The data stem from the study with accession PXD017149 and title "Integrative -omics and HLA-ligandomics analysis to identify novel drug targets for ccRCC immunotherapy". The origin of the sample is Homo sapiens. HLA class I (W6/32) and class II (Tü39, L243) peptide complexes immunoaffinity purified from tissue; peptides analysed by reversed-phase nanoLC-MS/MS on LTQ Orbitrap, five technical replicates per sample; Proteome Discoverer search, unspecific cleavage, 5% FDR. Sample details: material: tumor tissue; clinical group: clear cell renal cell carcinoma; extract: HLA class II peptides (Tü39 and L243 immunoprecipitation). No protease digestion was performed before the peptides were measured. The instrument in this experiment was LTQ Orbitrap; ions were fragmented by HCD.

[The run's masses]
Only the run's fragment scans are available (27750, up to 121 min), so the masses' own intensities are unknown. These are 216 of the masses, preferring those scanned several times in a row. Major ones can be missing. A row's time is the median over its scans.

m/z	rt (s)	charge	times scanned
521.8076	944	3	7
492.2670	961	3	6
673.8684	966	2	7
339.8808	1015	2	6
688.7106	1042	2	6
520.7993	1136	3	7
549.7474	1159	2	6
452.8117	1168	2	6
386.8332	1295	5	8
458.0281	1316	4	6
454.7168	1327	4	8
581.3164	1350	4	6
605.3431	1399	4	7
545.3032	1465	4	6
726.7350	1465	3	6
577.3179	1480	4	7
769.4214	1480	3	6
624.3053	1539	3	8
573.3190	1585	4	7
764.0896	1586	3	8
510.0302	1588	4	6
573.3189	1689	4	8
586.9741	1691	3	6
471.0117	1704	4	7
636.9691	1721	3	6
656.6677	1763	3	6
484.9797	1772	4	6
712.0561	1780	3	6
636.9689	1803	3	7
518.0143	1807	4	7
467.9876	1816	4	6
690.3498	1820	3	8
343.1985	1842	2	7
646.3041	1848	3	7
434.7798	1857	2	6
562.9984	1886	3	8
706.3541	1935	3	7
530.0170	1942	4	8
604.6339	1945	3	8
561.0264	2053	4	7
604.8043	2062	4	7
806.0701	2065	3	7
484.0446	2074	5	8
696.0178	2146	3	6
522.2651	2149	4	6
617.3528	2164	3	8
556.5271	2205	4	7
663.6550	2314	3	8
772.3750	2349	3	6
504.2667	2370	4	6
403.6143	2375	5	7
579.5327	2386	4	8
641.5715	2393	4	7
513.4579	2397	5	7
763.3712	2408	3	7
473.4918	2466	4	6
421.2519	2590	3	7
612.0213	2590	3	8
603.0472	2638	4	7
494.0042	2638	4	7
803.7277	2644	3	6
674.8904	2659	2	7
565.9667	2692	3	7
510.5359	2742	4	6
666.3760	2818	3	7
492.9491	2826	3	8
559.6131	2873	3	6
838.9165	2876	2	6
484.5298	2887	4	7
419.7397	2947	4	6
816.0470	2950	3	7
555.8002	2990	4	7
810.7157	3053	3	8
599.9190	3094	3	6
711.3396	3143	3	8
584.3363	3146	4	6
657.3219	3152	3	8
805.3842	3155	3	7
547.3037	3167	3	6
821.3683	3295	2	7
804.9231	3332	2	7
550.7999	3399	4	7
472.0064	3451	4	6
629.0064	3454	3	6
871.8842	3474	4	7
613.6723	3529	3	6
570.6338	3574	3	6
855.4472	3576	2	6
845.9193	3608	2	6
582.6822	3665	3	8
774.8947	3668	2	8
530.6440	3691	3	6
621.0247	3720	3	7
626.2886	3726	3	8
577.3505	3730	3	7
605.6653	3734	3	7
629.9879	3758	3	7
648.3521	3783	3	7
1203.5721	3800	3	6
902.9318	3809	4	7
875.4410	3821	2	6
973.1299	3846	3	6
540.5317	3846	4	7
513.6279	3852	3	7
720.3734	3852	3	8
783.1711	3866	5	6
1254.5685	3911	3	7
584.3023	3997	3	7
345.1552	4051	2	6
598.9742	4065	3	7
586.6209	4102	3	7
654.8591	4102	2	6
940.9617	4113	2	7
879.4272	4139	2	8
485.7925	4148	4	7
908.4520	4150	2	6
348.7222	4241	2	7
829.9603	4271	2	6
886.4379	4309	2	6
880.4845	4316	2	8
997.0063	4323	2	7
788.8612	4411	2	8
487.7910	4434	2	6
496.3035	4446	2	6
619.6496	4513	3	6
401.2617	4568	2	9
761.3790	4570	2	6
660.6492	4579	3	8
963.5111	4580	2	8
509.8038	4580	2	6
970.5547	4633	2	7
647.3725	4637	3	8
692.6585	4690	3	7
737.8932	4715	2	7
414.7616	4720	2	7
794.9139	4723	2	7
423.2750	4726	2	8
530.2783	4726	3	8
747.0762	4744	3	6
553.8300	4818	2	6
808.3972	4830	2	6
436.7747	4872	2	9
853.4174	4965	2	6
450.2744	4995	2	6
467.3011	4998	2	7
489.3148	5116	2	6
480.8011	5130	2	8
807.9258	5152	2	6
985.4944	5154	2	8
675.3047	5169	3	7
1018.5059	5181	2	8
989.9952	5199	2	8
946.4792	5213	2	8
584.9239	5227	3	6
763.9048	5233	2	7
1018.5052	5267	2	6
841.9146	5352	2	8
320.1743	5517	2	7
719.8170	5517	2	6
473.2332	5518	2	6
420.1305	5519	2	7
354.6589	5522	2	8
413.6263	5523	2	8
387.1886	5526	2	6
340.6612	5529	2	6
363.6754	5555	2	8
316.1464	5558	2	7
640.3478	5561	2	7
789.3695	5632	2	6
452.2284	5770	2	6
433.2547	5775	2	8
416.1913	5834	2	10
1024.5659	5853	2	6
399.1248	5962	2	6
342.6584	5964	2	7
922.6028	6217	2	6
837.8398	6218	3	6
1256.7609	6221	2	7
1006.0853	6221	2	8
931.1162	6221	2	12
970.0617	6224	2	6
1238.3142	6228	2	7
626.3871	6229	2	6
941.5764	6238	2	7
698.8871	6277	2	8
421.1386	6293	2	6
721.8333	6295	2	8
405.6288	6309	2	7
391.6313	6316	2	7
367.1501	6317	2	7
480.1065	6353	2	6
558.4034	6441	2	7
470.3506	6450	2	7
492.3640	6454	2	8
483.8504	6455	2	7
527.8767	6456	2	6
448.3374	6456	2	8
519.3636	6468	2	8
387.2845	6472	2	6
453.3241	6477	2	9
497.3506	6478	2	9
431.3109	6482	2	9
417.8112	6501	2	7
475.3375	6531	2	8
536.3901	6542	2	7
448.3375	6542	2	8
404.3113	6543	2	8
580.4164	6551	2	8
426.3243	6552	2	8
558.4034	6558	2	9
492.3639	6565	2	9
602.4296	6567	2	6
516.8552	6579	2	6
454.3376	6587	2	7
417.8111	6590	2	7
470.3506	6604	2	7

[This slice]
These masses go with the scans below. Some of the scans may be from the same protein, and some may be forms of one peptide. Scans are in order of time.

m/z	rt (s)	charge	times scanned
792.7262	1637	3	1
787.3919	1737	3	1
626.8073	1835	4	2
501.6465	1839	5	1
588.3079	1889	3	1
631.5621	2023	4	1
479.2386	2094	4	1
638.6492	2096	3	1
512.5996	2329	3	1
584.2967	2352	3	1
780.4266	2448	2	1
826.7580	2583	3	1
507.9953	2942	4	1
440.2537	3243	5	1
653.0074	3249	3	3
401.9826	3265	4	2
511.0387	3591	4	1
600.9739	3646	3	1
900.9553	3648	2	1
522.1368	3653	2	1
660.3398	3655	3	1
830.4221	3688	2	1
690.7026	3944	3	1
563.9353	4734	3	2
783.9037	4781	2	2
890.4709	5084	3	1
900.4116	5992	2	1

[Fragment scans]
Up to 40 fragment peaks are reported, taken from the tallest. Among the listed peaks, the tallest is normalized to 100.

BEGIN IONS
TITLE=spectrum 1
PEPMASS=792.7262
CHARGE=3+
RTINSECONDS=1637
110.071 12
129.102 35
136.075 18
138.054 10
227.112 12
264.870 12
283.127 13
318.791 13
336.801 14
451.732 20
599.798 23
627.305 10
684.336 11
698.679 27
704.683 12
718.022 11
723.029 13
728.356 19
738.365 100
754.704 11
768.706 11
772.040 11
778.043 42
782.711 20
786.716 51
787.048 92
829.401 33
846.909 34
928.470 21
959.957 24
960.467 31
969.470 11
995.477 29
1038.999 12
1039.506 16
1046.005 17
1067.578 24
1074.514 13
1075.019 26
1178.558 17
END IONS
Leading candidate: GGPGTASRPSSSRSYVTTSTRTY (prob. 90%)
From: Vimentin (VIM, P08670)
Identified fragments: 283.127 is y2 | 627.305 is y5 | 728.356 is y6 | 829.401 is y7 | 928.470 is y8 | 1178.558 is y10 | 846.909 is y15(2+) | 754.704 is y21(3+) | 684.336 is b8 | 599.798 is b13(2+) | 969.470 is b20(2+) | 1074.514 is y9-NH3 | 959.957 is y17-NH3(2+) | 995.477 is y18-NH3(2+) | 1046.005 is y19-NH3(2+) | 960.467 is b20-H2O(2+) | 1038.999 is b21-NH3(2+) | 786.716 is prec-H2O(3+) | 787.048 is prec-NH3(3+) | 136.075 is immonium Y | 1039.506 is b21-NH3(2+) M+1

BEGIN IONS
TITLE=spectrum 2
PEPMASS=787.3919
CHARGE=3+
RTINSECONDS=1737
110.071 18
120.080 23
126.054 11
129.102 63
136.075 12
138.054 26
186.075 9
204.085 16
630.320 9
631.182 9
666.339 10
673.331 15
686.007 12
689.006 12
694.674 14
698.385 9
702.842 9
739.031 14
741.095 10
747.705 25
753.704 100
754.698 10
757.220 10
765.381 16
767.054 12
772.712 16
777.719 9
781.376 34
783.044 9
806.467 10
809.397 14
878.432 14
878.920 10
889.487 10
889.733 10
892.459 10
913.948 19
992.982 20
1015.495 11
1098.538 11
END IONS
Leading candidate: FGGPGTASRPSSSRSYVTTSTRT (prob. 60%)
From: Vimentin (VIM, P08670), if the peptide is right
Identified fragments: 666.339 is y6 | 765.381 is y14(2+) | 1015.495 is b11 | 673.331 is b14(2+) | 878.432 is y16-NH3(2+) | 913.948 is y17-NH3(2+) | 992.982 is y19-NH3(2+) | 1098.538 is y22-NH3(2+) | 781.376 is prec-H2O(3+) | 120.080 is immonium F | 136.075 is immonium Y

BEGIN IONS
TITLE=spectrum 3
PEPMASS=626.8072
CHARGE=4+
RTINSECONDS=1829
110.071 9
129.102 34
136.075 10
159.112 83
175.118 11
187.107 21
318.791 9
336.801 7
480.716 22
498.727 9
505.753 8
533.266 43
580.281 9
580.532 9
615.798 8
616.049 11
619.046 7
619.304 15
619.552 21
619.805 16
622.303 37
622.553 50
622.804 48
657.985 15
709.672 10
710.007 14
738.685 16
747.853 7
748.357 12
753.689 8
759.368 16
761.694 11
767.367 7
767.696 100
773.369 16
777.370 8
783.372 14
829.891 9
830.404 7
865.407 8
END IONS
Leading candidate: SVSSSSYRRMFGGPGTASRPSSSR (prob. 60%)
From: Vimentin (VIM, P08670), if the peptide is right
Identified fragments: 175.118 is y1 | 533.266 is y5 | 747.853 is y15(2+) | 773.369 is y22(3+) | 580.281 is y22(4+) | 187.107 is b2 | 505.753 is b9(2+) | 657.985 is b19(3+) | 748.357 is b22(3+) | 777.370 is b23(3+) | 759.368 is y7-NH3 | 830.404 is y8-NH3 | 159.112 is a2 | 622.303 is prec-H2O(4+) | 622.553 is prec-NH3(4+) | 136.075 is immonium Y | 580.532 is y22(4+) M+1 | 622.804 is prec-NH3(4+) M+1

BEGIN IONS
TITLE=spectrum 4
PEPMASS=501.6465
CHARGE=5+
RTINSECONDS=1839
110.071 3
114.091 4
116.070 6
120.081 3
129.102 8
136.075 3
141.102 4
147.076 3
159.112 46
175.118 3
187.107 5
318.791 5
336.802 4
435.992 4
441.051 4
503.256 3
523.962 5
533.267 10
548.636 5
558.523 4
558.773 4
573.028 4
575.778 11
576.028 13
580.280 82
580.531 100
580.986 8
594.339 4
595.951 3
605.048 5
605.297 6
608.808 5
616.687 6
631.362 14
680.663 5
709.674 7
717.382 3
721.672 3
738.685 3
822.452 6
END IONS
Leading candidate: SVSSSSYRRMFGGPGTASRPSSSR (prob. 60%)
From: Vimentin (VIM, P08670), if the peptide is right
Identified fragments: 175.118 is y1 | 533.267 is y5 | 503.256 is y10(2+) | 608.808 is y13(2+) | 187.107 is b2 | 159.112 is a2 | 120.081 is immonium F | 136.075 is immonium Y

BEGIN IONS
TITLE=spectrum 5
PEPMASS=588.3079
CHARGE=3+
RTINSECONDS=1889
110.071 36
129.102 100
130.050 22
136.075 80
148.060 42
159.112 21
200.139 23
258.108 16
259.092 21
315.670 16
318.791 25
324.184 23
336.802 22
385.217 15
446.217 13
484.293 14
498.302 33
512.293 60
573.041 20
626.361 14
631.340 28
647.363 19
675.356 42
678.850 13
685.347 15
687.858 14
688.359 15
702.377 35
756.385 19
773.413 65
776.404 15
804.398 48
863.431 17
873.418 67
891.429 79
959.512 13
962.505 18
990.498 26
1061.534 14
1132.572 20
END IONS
Leading candidate: VRQQYESVAAKNLQE (prob. 99%)
From: Vimentin (VIM, P08670)
Identified fragments: 148.060 is y1 | 631.340 is y5 | 702.377 is y6 | 773.413 is y7 | 959.512 is y9 | 512.293 is b4 | 675.356 is b5 | 804.398 is b6 | 891.429 is b7 | 446.217 is b7(2+) | 990.498 is b8 | 1061.534 is b9 | 1132.572 is b10 | 687.858 is b12(2+) | 130.050 is y1-H2O | 258.108 is y2-H2O | 259.092 is y2-NH3 | 685.347 is y6-NH3 | 756.385 is y7-NH3 | 873.418 is b7-H2O | 678.850 is b12-H2O(2+) | 647.363 is a5 | 776.404 is a6 | 863.431 is a7 | 962.505 is a8 | 200.139 is int AK | 385.217 is int AAKN | 136.075 is immonium Y | 688.359 is b12(2+) M+1

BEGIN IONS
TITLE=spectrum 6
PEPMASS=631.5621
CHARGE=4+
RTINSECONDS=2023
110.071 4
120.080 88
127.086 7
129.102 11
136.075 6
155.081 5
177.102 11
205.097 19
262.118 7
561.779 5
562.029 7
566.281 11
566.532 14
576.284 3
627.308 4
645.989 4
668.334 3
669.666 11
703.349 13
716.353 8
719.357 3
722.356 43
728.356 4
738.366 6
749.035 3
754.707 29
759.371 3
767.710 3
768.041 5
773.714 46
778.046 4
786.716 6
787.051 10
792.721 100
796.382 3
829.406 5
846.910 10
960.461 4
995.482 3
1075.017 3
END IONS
Compared with scan 1, the neutral mass is about 147.06 Da heavier. Shared peaks include scan 1's y5, y6, y7, y15(2+) and y21(3+).
Leading candidate: FGGPGTASRPSSSRSYVTTSTRTY (prob. 90%)
From: Vimentin (VIM, P08670)
Identified fragments: 627.308 is y5 | 728.356 is y6 | 829.406 is y7 | 846.910 is y15(2+) | 645.989 is y17(3+) | 669.666 is y18(3+) | 703.349 is y19(3+) | 722.356 is y20(3+) | 754.707 is y21(3+) | 566.281 is y21(4+) | 773.714 is y22(3+) | 792.721 is y23(3+) | 205.097 is b2 | 262.118 is b3 | 995.482 is y18-NH3(2+) | 177.102 is a2 | 127.086 is int GP-CO | 155.081 is int GP | 120.080 is immonium F | 136.075 is immonium Y | 566.532 is y21(4+) M+1

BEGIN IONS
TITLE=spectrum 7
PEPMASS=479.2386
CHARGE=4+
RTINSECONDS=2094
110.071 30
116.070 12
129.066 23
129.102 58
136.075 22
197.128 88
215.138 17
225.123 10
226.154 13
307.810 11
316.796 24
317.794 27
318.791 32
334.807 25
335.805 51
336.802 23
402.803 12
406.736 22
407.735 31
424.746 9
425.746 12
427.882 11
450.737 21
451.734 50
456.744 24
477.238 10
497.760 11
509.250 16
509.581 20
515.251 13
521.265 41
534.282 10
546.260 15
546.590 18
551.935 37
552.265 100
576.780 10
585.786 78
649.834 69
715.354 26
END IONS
Leading candidate: EIQNMKEEMARHLRE (prob. 90%)
From: Vimentin (VIM, P08670)
Identified fragments: 456.744 is y7(2+) | 521.265 is y8(2+) | 585.786 is y9(2+) | 649.834 is y10(2+) | 715.354 is y11(2+) | 477.238 is y11(3+) | 515.251 is y12(3+) | 576.780 is y9-H2O(2+) | 225.123 is b2-H2O | 215.138 is a2 | 110.071 is immonium H

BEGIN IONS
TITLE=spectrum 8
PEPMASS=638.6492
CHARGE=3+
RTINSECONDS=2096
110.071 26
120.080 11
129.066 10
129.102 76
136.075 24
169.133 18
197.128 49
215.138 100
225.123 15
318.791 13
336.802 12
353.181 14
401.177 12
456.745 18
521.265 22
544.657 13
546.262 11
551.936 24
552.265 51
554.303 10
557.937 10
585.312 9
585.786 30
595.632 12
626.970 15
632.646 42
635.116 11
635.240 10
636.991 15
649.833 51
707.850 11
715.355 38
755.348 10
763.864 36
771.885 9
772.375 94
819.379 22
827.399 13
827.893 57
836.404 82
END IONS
The same neutral mass as scan 7, at another charge and at about the same time. Shared peaks include scan 7's y7(2+), y8(2+), y9(2+), y10(2+) and y11(2+).
Leading candidate: EIQNMKEEMARHLRE (prob. 99%)
From: Vimentin (VIM, P08670)
Identified fragments: 554.303 is y4 | 456.745 is y7(2+) | 521.265 is y8(2+) | 585.786 is y9(2+) | 649.833 is y10(2+) | 715.355 is y11(2+) | 772.375 is y12(2+) | 836.404 is y13(2+) | 557.937 is y13(3+) | 595.632 is y14(3+) | 763.864 is y12-NH3(2+) | 827.399 is y13-H2O(2+) | 827.893 is y13-NH3(2+) | 225.123 is b2-H2O | 353.181 is b3-H2O | 215.138 is a2 | 632.646 is prec-H2O(3+) | 110.071 is immonium H

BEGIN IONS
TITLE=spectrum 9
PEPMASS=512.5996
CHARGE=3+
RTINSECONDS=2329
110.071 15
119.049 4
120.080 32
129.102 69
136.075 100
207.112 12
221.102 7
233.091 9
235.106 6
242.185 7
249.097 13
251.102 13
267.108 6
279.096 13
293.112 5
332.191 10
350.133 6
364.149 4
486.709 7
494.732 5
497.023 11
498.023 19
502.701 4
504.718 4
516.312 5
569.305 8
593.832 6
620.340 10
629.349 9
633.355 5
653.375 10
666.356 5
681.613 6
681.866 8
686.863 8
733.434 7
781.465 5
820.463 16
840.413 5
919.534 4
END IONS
Leading candidate: YDAYELKHALKGAG (prob. 99%)
From: Annexin A5 (ANXA5, P08758)
Identified fragments: 332.191 is y4 | 516.312 is y6 | 653.375 is y7 | 781.465 is y8 | 593.832 is y11(2+) | 629.349 is y12(2+) | 686.863 is y13(2+) | 279.096 is b2 | 350.133 is b3 | 620.340 is y12-H2O(2+) | 251.102 is a2 | 207.112 is int AY-CO | 235.106 is int AY | 242.185 is int LK | 293.112 is int YE | 364.149 is int AYE | 110.071 is immonium H | 136.075 is immonium Y

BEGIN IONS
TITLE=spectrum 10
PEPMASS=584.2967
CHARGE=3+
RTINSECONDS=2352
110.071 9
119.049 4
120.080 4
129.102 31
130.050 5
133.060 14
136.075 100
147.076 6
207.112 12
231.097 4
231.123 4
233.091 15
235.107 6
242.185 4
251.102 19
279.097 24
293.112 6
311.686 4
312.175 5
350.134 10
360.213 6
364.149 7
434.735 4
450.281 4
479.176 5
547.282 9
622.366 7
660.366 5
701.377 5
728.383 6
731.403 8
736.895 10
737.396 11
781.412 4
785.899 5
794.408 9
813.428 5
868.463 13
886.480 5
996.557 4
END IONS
Relative to scan 9, this peptide measures about 215.09 Da heavier. Shared peaks include that scan's b2 and b3. Shifted by that mass, divided by the ion's charge: that scan's y4 to 547.282 (y6 here), y6 to 731.403 (y8 here), y7 to 868.463 (y9 here), y8 to 996.557 (y10 here), y11(2+) to 701.377 (y13(2+) here).
Leading candidate: YDAYELKHALKGAGTN (prob. 99%)
From: Annexin A5 (ANXA5, P08758)
Identified fragments: 133.060 is y1 | 547.282 is y6 | 660.366 is y7 | 731.403 is y8 | 868.463 is y9 | 434.735 is y9(2+) | 996.557 is y10 | 701.377 is y13(2+) | 736.895 is y14(2+) | 794.408 is y15(2+) | 279.097 is b2 | 350.134 is b3 | 728.383 is y14-NH3(2+) | 785.899 is y15-NH3(2+) | 251.102 is a2 | 207.112 is int AY-CO | 235.107 is int AY | 242.185 is int LK | 293.112 is int YE | 364.149 is int AYE | 450.281 is int LKHA | 479.176 is int DAYE | 110.071 is immonium H | 136.075 is immonium Y | 737.396 is y14(2+) M+1

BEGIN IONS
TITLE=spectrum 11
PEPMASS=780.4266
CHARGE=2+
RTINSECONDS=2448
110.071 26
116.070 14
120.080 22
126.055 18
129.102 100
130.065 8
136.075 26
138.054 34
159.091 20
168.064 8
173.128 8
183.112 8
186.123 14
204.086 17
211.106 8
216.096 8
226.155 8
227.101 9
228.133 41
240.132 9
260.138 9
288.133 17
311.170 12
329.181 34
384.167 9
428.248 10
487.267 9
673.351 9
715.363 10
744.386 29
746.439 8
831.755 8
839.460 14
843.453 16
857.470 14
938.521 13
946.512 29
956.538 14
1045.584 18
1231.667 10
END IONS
Leading candidate: INTWVAEKTEGKIA (prob. 90%)
From: Serpin B6 (SERPINB6, P35237)
Identified fragments: 746.439 is y7 | 946.512 is y9 | 1045.584 is y10 | 1231.667 is y11 | 228.133 is b2 | 329.181 is b3 | 857.470 is y8-H2O | 715.363 is y13-NH3(2+) | 211.106 is b2-NH3 | 311.170 is b3-H2O | 428.248 is int VAEK | 159.091 is immonium W

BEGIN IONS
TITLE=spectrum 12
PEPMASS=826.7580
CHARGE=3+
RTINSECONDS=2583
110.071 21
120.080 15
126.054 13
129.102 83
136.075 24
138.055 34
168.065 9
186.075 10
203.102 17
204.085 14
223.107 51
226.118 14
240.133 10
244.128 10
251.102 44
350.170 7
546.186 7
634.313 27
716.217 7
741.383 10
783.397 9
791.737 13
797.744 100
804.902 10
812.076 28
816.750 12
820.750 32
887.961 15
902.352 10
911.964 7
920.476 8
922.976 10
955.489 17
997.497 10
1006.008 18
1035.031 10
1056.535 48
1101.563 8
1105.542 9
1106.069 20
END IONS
Leading candidate: SYVTTSTRTYSLGSALRPSTSRS (prob. 60%)
From: Vimentin (VIM, P08670), if the peptide is right
Identified fragments: 634.313 is y6 | 741.383 is y14(2+) | 920.476 is y17(2+) | 797.744 is y22(3+) | 251.102 is b2 | 350.170 is b3 | 997.497 is b9 | 922.976 is b17(2+) | 1101.563 is y11-NH3 | 783.397 is y15-NH3(2+) | 911.964 is y17-NH3(2+) | 955.489 is y18-NH3(2+) | 1106.069 is y21-NH3(2+) | 1006.008 is b19-H2O(2+) | 1056.535 is b20-H2O(2+) | 223.107 is a2 | 820.750 is prec-H2O(3+) | 203.102 is int TT | 136.075 is immonium Y

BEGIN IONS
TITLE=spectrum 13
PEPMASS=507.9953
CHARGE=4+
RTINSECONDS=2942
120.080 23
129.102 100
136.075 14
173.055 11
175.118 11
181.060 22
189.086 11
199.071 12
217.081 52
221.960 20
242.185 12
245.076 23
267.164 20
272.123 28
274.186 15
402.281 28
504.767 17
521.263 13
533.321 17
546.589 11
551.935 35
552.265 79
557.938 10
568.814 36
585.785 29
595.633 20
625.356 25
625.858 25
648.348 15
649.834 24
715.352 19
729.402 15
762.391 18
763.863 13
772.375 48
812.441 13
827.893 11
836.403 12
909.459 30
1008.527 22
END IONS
Against scan 8, the neutral mass is about 115.03 Da heavier. Shared peaks include scan 8's y8(2+), y9(2+), y10(2+), y11(2+), y12(2+), y13(2+), y13(3+) and y14(3+).
Leading candidate: DEIQNMKEEMARHLRE (prob. 90%)
From: Vimentin (VIM, P08670)
Identified fragments: 521.263 is y8(2+) | 585.785 is y9(2+) | 649.834 is y10(2+) | 715.352 is y11(2+) | 772.375 is y12(2+) | 836.403 is y13(2+) | 557.938 is y13(3+) | 595.633 is y14(3+) | 245.076 is b2 | 763.863 is y12-NH3(2+) | 827.893 is y13-NH3(2+) | 217.081 is a2
Looks chimeric with: DGVIKVFNDMKVR [z=3] - 173.055 is b2 | 175.118 is y1 | 272.123 is b3 | 274.186 is y2 | 402.281 is y3 | 533.321 is y4 | 648.348 is y5 | 762.391 is y6 | 909.459 is y7 | 1008.527 is y8

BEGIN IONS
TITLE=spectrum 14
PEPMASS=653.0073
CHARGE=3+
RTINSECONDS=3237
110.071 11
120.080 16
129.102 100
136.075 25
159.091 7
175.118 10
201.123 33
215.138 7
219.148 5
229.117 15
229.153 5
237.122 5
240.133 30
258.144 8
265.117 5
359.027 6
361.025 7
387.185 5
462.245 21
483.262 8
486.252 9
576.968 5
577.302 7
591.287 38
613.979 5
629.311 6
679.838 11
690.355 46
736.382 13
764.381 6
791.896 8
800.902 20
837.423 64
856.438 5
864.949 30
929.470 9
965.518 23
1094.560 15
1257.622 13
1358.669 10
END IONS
Leading candidate: VEKELTYEKFVEWTR (prob. 99%)
From: Serpin B6 (SERPINB6, P35237)
Identified fragments: 175.118 is y1 | 462.245 is y3 | 591.287 is y4 | 690.355 is y5 | 837.423 is y6 | 965.518 is y7 | 483.262 is y7(2+) | 1094.560 is y8 | 1257.622 is y9 | 629.311 is y9(2+) | 1358.669 is y10 | 679.838 is y10(2+) | 736.382 is y11(2+) | 800.902 is y12(2+) | 864.949 is y13(2+) | 576.968 is y13(3+) | 929.470 is y14(2+) | 229.117 is b2 | 486.252 is b4 | 791.896 is y12-H2O(2+) | 856.438 is y13-NH3(2+) | 201.123 is a2 | 215.138 is int LT | 237.122 is int TY-CO | 240.133 is int EK-H2O | 258.144 is int EK | 265.117 is int TY | 387.185 is int EKE | 120.080 is immonium F | 136.075 is immonium Y | 159.091 is immonium W | 577.302 is y13(3+) M+1

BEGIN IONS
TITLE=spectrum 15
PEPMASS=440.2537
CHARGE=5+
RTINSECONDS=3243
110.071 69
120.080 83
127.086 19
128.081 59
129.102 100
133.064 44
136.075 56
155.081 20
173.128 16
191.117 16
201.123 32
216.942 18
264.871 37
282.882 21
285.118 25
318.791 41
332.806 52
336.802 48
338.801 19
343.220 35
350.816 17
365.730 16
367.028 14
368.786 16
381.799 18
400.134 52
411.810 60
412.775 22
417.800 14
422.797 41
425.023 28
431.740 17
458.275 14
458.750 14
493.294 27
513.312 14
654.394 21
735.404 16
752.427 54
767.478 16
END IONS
Leading candidate: RKVESLQEEIAFLKKLHE (prob. 90%)
From: Vimentin (VIM, P08670)
Identified fragments: 285.118 is y2 | 654.394 is y5 | 767.478 is y6 | 493.294 is y8(2+) | 513.312 is b4 | 110.071 is immonium H | 120.080 is immonium F

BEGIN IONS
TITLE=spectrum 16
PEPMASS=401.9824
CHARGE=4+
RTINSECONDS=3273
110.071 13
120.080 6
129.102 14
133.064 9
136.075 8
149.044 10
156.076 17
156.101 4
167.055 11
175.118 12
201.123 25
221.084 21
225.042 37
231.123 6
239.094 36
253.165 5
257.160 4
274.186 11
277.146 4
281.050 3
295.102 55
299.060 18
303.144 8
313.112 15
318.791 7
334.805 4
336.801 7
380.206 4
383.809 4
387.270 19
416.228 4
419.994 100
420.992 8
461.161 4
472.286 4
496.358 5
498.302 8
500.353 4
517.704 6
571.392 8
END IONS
Leading candidate: DIIRILPCKHIFH (prob. 90%)
From: E3 ubiquitin-protein ligase RNF149 (RNF149, Q8NC42)
Identified fragments: 156.076 is y1 | 303.144 is y2 | 416.228 is y3 | 277.146 is y4(2+) | 498.302 is b4 | 201.123 is a2 | 110.071 is immonium H | 120.080 is immonium F

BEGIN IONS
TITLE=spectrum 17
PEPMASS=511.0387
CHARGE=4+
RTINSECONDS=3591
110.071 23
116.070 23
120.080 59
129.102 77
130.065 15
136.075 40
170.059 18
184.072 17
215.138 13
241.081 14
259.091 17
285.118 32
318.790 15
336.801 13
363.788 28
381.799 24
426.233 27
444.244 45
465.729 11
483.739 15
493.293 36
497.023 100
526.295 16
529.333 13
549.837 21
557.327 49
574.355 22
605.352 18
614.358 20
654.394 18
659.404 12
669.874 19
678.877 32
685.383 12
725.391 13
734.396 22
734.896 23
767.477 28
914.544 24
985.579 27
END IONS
Compared with scan 15, this peptide measures about 156.11 Da lighter. Recurring here: scan 15's y2, y5, y6 and y8(2+).
Leading candidate: KVESLQEEIAFLKKLHE (prob. 99%)
From: Vimentin (VIM, P08670)
Identified fragments: 285.118 is y2 | 526.295 is y4 | 654.394 is y5 | 767.477 is y6 | 914.544 is y7 | 985.579 is y8 | 493.293 is y8(2+) | 549.837 is y9(2+) | 614.358 is y10(2+) | 678.877 is y11(2+) | 444.244 is b4 | 557.327 is b5 | 685.383 is b6 | 605.352 is y10-H2O(2+) | 669.874 is y11-H2O(2+) | 734.396 is y12-NH3(2+) | 426.233 is b4-H2O | 529.333 is a5 | 241.081 is int EE-H2O | 259.091 is int EE | 110.071 is immonium H | 120.080 is immonium F | 734.896 is y12-NH3(2+) M+1

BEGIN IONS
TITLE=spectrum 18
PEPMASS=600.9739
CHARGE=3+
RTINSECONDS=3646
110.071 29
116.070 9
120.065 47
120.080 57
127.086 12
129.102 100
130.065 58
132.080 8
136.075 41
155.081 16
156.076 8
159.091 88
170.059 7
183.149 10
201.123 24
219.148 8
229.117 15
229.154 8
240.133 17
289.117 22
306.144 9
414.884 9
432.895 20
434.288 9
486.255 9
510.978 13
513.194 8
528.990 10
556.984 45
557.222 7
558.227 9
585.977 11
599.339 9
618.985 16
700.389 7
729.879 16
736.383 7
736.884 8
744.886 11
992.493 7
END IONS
Relative to scan 14, the neutral mass is about 156.10 Da lighter. Shared peaks include scan 14's b2 and b4. Moved by the same mass: scan 14's y3 to 306.144 (y2 here).
Leading candidate: VEKELTYEKFVEWT (prob. 99%)
From: Serpin B6 (SERPINB6, P35237)
Identified fragments: 120.065 is y1 | 306.144 is y2 | 229.117 is b2 | 486.255 is b4 | 599.339 is b5 | 700.389 is b6 | 992.493 is b8 | 201.123 is a2 | 120.080 is immonium F | 136.075 is immonium Y | 159.091 is immonium W

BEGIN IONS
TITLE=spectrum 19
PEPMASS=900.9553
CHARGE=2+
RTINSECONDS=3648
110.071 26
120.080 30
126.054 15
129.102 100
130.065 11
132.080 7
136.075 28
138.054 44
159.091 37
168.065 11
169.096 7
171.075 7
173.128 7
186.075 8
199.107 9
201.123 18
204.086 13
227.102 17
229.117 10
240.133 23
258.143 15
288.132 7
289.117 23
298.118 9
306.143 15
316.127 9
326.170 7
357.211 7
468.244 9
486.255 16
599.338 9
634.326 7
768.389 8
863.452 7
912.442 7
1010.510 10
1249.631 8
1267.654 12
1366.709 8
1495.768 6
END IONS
Same neutral mass as scan 18, at another charge and at about the same time. Recurring here: that scan's b2, b4, b5 and y2.
Leading candidate: VEKELTYEKFVEWT (prob. 99%)
From: Serpin B6 (SERPINB6, P35237)
Identified fragments: 306.143 is y2 | 229.117 is b2 | 357.211 is b3 | 486.255 is b4 | 599.338 is b5 | 863.452 is b7 | 1267.654 is b10 | 634.326 is b10(2+) | 1366.709 is b11 | 1495.768 is b12 | 288.132 is y2-H2O | 468.244 is b4-H2O | 1249.631 is b10-H2O | 201.123 is a2 | 120.080 is immonium F | 136.075 is immonium Y | 159.091 is immonium W

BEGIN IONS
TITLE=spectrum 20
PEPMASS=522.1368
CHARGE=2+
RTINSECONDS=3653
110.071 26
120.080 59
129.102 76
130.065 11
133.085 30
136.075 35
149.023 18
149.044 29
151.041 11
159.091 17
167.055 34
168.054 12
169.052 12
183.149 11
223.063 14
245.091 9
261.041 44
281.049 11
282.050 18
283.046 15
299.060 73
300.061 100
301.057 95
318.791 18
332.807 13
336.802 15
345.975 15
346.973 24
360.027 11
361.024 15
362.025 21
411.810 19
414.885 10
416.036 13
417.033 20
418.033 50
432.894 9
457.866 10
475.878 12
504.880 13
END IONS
Leading candidate: none found

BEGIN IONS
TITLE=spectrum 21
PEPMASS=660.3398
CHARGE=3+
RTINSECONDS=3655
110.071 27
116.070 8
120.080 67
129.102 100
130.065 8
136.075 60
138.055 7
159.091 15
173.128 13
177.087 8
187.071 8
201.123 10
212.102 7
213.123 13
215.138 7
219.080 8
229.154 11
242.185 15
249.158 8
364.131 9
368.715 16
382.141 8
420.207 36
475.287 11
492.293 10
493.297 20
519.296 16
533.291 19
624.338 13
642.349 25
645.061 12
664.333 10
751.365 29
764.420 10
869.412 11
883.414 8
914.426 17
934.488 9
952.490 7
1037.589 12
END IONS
Leading candidate: FRKNFATSLYSMIKGDT (prob. 90%)
From: Annexin A5 (ANXA5, P08758)
Identified fragments: 420.207 is y4 | 533.291 is y5 | 664.333 is y6 | 751.365 is y7 | 914.426 is y8 | 764.420 is b6 | 952.490 is b8 | 934.488 is b8-H2O | 364.131 is int YSM-H2O | 382.141 is int YSM | 120.080 is immonium F | 136.075 is immonium Y

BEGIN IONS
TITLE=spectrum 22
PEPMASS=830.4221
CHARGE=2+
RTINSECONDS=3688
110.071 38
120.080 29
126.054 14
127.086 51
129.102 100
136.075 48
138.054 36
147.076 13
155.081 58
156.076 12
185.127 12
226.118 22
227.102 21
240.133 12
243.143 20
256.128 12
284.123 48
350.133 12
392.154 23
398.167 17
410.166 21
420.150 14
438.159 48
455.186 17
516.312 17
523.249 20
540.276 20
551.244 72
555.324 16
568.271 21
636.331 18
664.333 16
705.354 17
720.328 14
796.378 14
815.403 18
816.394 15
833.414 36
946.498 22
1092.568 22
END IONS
Leading candidate: GPEGNILDYANKQLAG (prob. 90%)
From: Alpha-N-acetylglucosaminidase (NAGLU, P54802)
Identified fragments: 147.076 is y2 | 516.312 is y5 | 1092.568 is y10 | 155.081 is b2 | 284.123 is b3 | 455.186 is b5 | 568.271 is b6 | 796.378 is b8 | 438.159 is b5-NH3 | 551.244 is b6-NH3 | 664.333 is b7-NH3 | 127.086 is a2 | 256.128 is a3 | 540.276 is a6 | 185.127 is int LA | 227.102 is int PE | 243.143 is int NK | 350.133 is int DYA | 398.167 is int PEGN | 136.075 is immonium Y

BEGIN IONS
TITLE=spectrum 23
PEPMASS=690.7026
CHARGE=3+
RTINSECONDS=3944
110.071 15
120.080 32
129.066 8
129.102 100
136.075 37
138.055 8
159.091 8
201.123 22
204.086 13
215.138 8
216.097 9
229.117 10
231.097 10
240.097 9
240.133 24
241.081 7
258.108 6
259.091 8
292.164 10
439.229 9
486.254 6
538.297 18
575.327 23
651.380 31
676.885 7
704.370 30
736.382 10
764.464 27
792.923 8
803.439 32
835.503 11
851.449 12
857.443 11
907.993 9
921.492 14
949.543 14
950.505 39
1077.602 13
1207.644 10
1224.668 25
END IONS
Relative to scan 14, this peptide measures about 113.09 Da heavier. Shared peaks include that scan's b2 and b4. Moved by the same mass: scan 14's y3 to 575.327 (y4 here), y4 to 704.370 (y5 here), y5 to 803.439 (y6 here), y6 to 950.505 (y7 here), y8 to 1207.644 (y9 here).
Leading candidate: VEKELTYEKFVEWTRL (prob. 99%)
From: Serpin B6 (SERPINB6, P35237)
Identified fragments: 575.327 is y4 | 704.370 is y5 | 803.439 is y6 | 950.505 is y7 | 1207.644 is y9 | 736.382 is y11(2+) | 792.923 is y12(2+) | 857.443 is y13(2+) | 921.492 is y14(2+) | 229.117 is b2 | 486.254 is b4 | 201.123 is a2 | 215.138 is int LT | 120.080 is immonium F | 136.075 is immonium Y | 159.091 is immonium W
Looks chimeric with: EQLGEYKFQNALLVRYT [z=3] - 258.108 is b2 | 439.229 is y3 | 538.297 is y4 | 651.380 is y5 | 764.464 is y6 | 835.503 is y7 | 949.543 is y8 | 1077.602 is y9 | 1224.668 is y10

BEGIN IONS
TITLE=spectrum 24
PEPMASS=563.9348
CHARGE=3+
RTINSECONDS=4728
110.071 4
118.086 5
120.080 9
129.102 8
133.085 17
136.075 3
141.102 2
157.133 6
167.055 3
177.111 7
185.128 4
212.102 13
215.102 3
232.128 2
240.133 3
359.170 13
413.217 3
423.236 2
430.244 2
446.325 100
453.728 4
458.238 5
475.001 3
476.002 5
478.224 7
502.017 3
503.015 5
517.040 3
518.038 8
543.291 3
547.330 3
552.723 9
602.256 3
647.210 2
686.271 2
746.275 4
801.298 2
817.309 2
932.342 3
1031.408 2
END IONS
Leading candidate: none found

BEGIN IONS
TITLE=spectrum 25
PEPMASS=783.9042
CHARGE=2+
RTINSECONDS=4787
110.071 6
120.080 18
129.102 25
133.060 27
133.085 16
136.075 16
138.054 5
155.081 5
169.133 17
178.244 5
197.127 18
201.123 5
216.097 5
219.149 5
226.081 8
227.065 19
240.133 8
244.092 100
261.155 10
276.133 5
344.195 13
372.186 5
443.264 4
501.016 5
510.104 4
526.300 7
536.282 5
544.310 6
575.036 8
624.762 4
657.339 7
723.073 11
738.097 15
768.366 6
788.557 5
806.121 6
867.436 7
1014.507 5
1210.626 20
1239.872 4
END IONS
Leading candidate: DQIPVFVTMFQKN (prob. 99%)
From: Transmembrane glycoprotein NMB (GPNMB, Q14956)
Identified fragments: 133.060 is y1 | 261.155 is y2 | 536.282 is y4 | 768.366 is y6 | 867.436 is y7 | 1014.507 is y8 | 1210.626 is y10 | 244.092 is b2 | 372.186 is y3-NH3 | 226.081 is b2-H2O | 227.065 is b2-NH3 | 216.097 is a2 | 169.133 is int PV-CO | 197.127 is int PV | 201.123 is int VT | 276.133 is int FQ | 344.195 is int PVF | 443.264 is int PVFV | 544.310 is int PVFVT | 120.080 is immonium F

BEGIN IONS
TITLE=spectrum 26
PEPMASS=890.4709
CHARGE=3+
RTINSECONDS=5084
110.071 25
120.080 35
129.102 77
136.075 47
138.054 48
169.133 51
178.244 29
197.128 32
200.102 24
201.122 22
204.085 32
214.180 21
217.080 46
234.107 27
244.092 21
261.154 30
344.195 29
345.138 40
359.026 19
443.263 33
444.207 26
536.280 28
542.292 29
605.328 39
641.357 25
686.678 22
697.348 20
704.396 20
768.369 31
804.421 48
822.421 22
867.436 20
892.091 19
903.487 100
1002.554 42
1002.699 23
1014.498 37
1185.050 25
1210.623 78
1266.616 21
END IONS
Relative to scan 25, the neutral mass is about 1102.60 Da heavier. The peaks in common include scan 25's y2, y4, y6, y7, y8 and y10.
Leading candidate: AQVKDVYVVTDQIPVFVTMFQKN (prob. 99%)
From: Transmembrane glycoprotein NMB (GPNMB, Q14956)
Identified fragments: 261.154 is y2 | 536.280 is y4 | 768.369 is y6 | 867.436 is y7 | 1014.498 is y8 | 1210.623 is y10 | 200.102 is b2 | 542.292 is b5 | 641.357 is b6 | 804.421 is b7 | 903.487 is b8 | 1002.554 is b9 | 169.133 is int PV-CO | 197.128 is int PV | 201.122 is int VT | 217.080 is int TD | 244.092 is int DQ | 344.195 is int PVF | 345.138 is int TDQ | 443.263 is int PVFV | 444.207 is int VTDQ | 120.080 is immonium F | 136.075 is immonium Y

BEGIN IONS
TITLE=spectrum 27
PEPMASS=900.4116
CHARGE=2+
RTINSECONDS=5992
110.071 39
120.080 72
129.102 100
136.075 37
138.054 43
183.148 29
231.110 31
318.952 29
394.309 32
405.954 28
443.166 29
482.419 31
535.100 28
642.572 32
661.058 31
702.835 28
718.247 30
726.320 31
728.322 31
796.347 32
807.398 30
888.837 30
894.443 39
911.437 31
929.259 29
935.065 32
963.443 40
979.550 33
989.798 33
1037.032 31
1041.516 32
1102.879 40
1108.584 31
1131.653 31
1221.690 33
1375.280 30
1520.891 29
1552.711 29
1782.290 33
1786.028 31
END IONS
Leading candidate: unknown

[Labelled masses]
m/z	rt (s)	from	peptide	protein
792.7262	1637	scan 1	GGPGTASRPSSSRSYVTTSTRTY	VIM
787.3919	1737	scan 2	FGGPGTASRPSSSRSYVTTSTRT (uncertain)	VIM, if the peptide is right
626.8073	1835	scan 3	SVSSSSYRRMFGGPGTASRPSSSR (uncertain)	VIM, if the peptide is right
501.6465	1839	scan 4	SVSSSSYRRMFGGPGTASRPSSSR (uncertain)	VIM, if the peptide is right
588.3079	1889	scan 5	VRQQYESVAAKNLQE	VIM
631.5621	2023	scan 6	FGGPGTASRPSSSRSYVTTSTRTY	VIM
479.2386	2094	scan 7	EIQNMKEEMARHLRE	VIM
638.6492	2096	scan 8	EIQNMKEEMARHLRE	VIM
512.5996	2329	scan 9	YDAYELKHALKGAG	ANXA5
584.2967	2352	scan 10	YDAYELKHALKGAGTN	ANXA5
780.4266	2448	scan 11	INTWVAEKTEGKIA	SERPINB6
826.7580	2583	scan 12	SYVTTSTRTYSLGSALRPSTSRS (uncertain)	VIM, if the peptide is right
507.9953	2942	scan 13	DEIQNMKEEMARHLRE	VIM
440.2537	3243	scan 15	RKVESLQEEIAFLKKLHE	VIM
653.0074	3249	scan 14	VEKELTYEKFVEWTR	SERPINB6
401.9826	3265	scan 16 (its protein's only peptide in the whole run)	DIIRILPCKHIFH	RNF149 (rests on one peptide)
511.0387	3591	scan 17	KVESLQEEIAFLKKLHE	VIM
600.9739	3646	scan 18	VEKELTYEKFVEWT	SERPINB6
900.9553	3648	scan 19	VEKELTYEKFVEWT	SERPINB6
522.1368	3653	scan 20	not assigned	-
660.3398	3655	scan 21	FRKNFATSLYSMIKGDT	ANXA5
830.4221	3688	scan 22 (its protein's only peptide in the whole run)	GPEGNILDYANKQLAG	NAGLU (rests on one peptide)
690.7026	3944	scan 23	VEKELTYEKFVEWTRL	SERPINB6
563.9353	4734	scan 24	not assigned	-
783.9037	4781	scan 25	DQIPVFVTMFQKN	GPNMB
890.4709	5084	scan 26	AQVKDVYVVTDQIPVFVTMFQKN	GPNMB
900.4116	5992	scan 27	not assigned	-

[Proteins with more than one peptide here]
- Scans 1, 5, 6, 7, 8, 13, 15 and 17: 7 peptides of Vimentin (VIM, P08670). These scans cover residues 15-38, 222-239, 272-286 and 367-382 of its 466 residues. Scans 2, 3, 4 and 12 may belong here too.
- Scans 9, 10 and 21: 3 peptides of Annexin A5 (ANXA5, P08758). These scans cover residues 91-106 and 288-304 of its 320 residues.
- Scans 11, 14, 18, 19 and 23: 4 peptides of Serpin B6 (SERPINB6, P35237). These scans cover residues 134-147 and 244-259 of its 376 residues.
- Scans 25 and 26: 2 peptides of Transmembrane glycoprotein NMB (GPNMB, Q14956). These scans cover residues 224-246 of its 572 residues.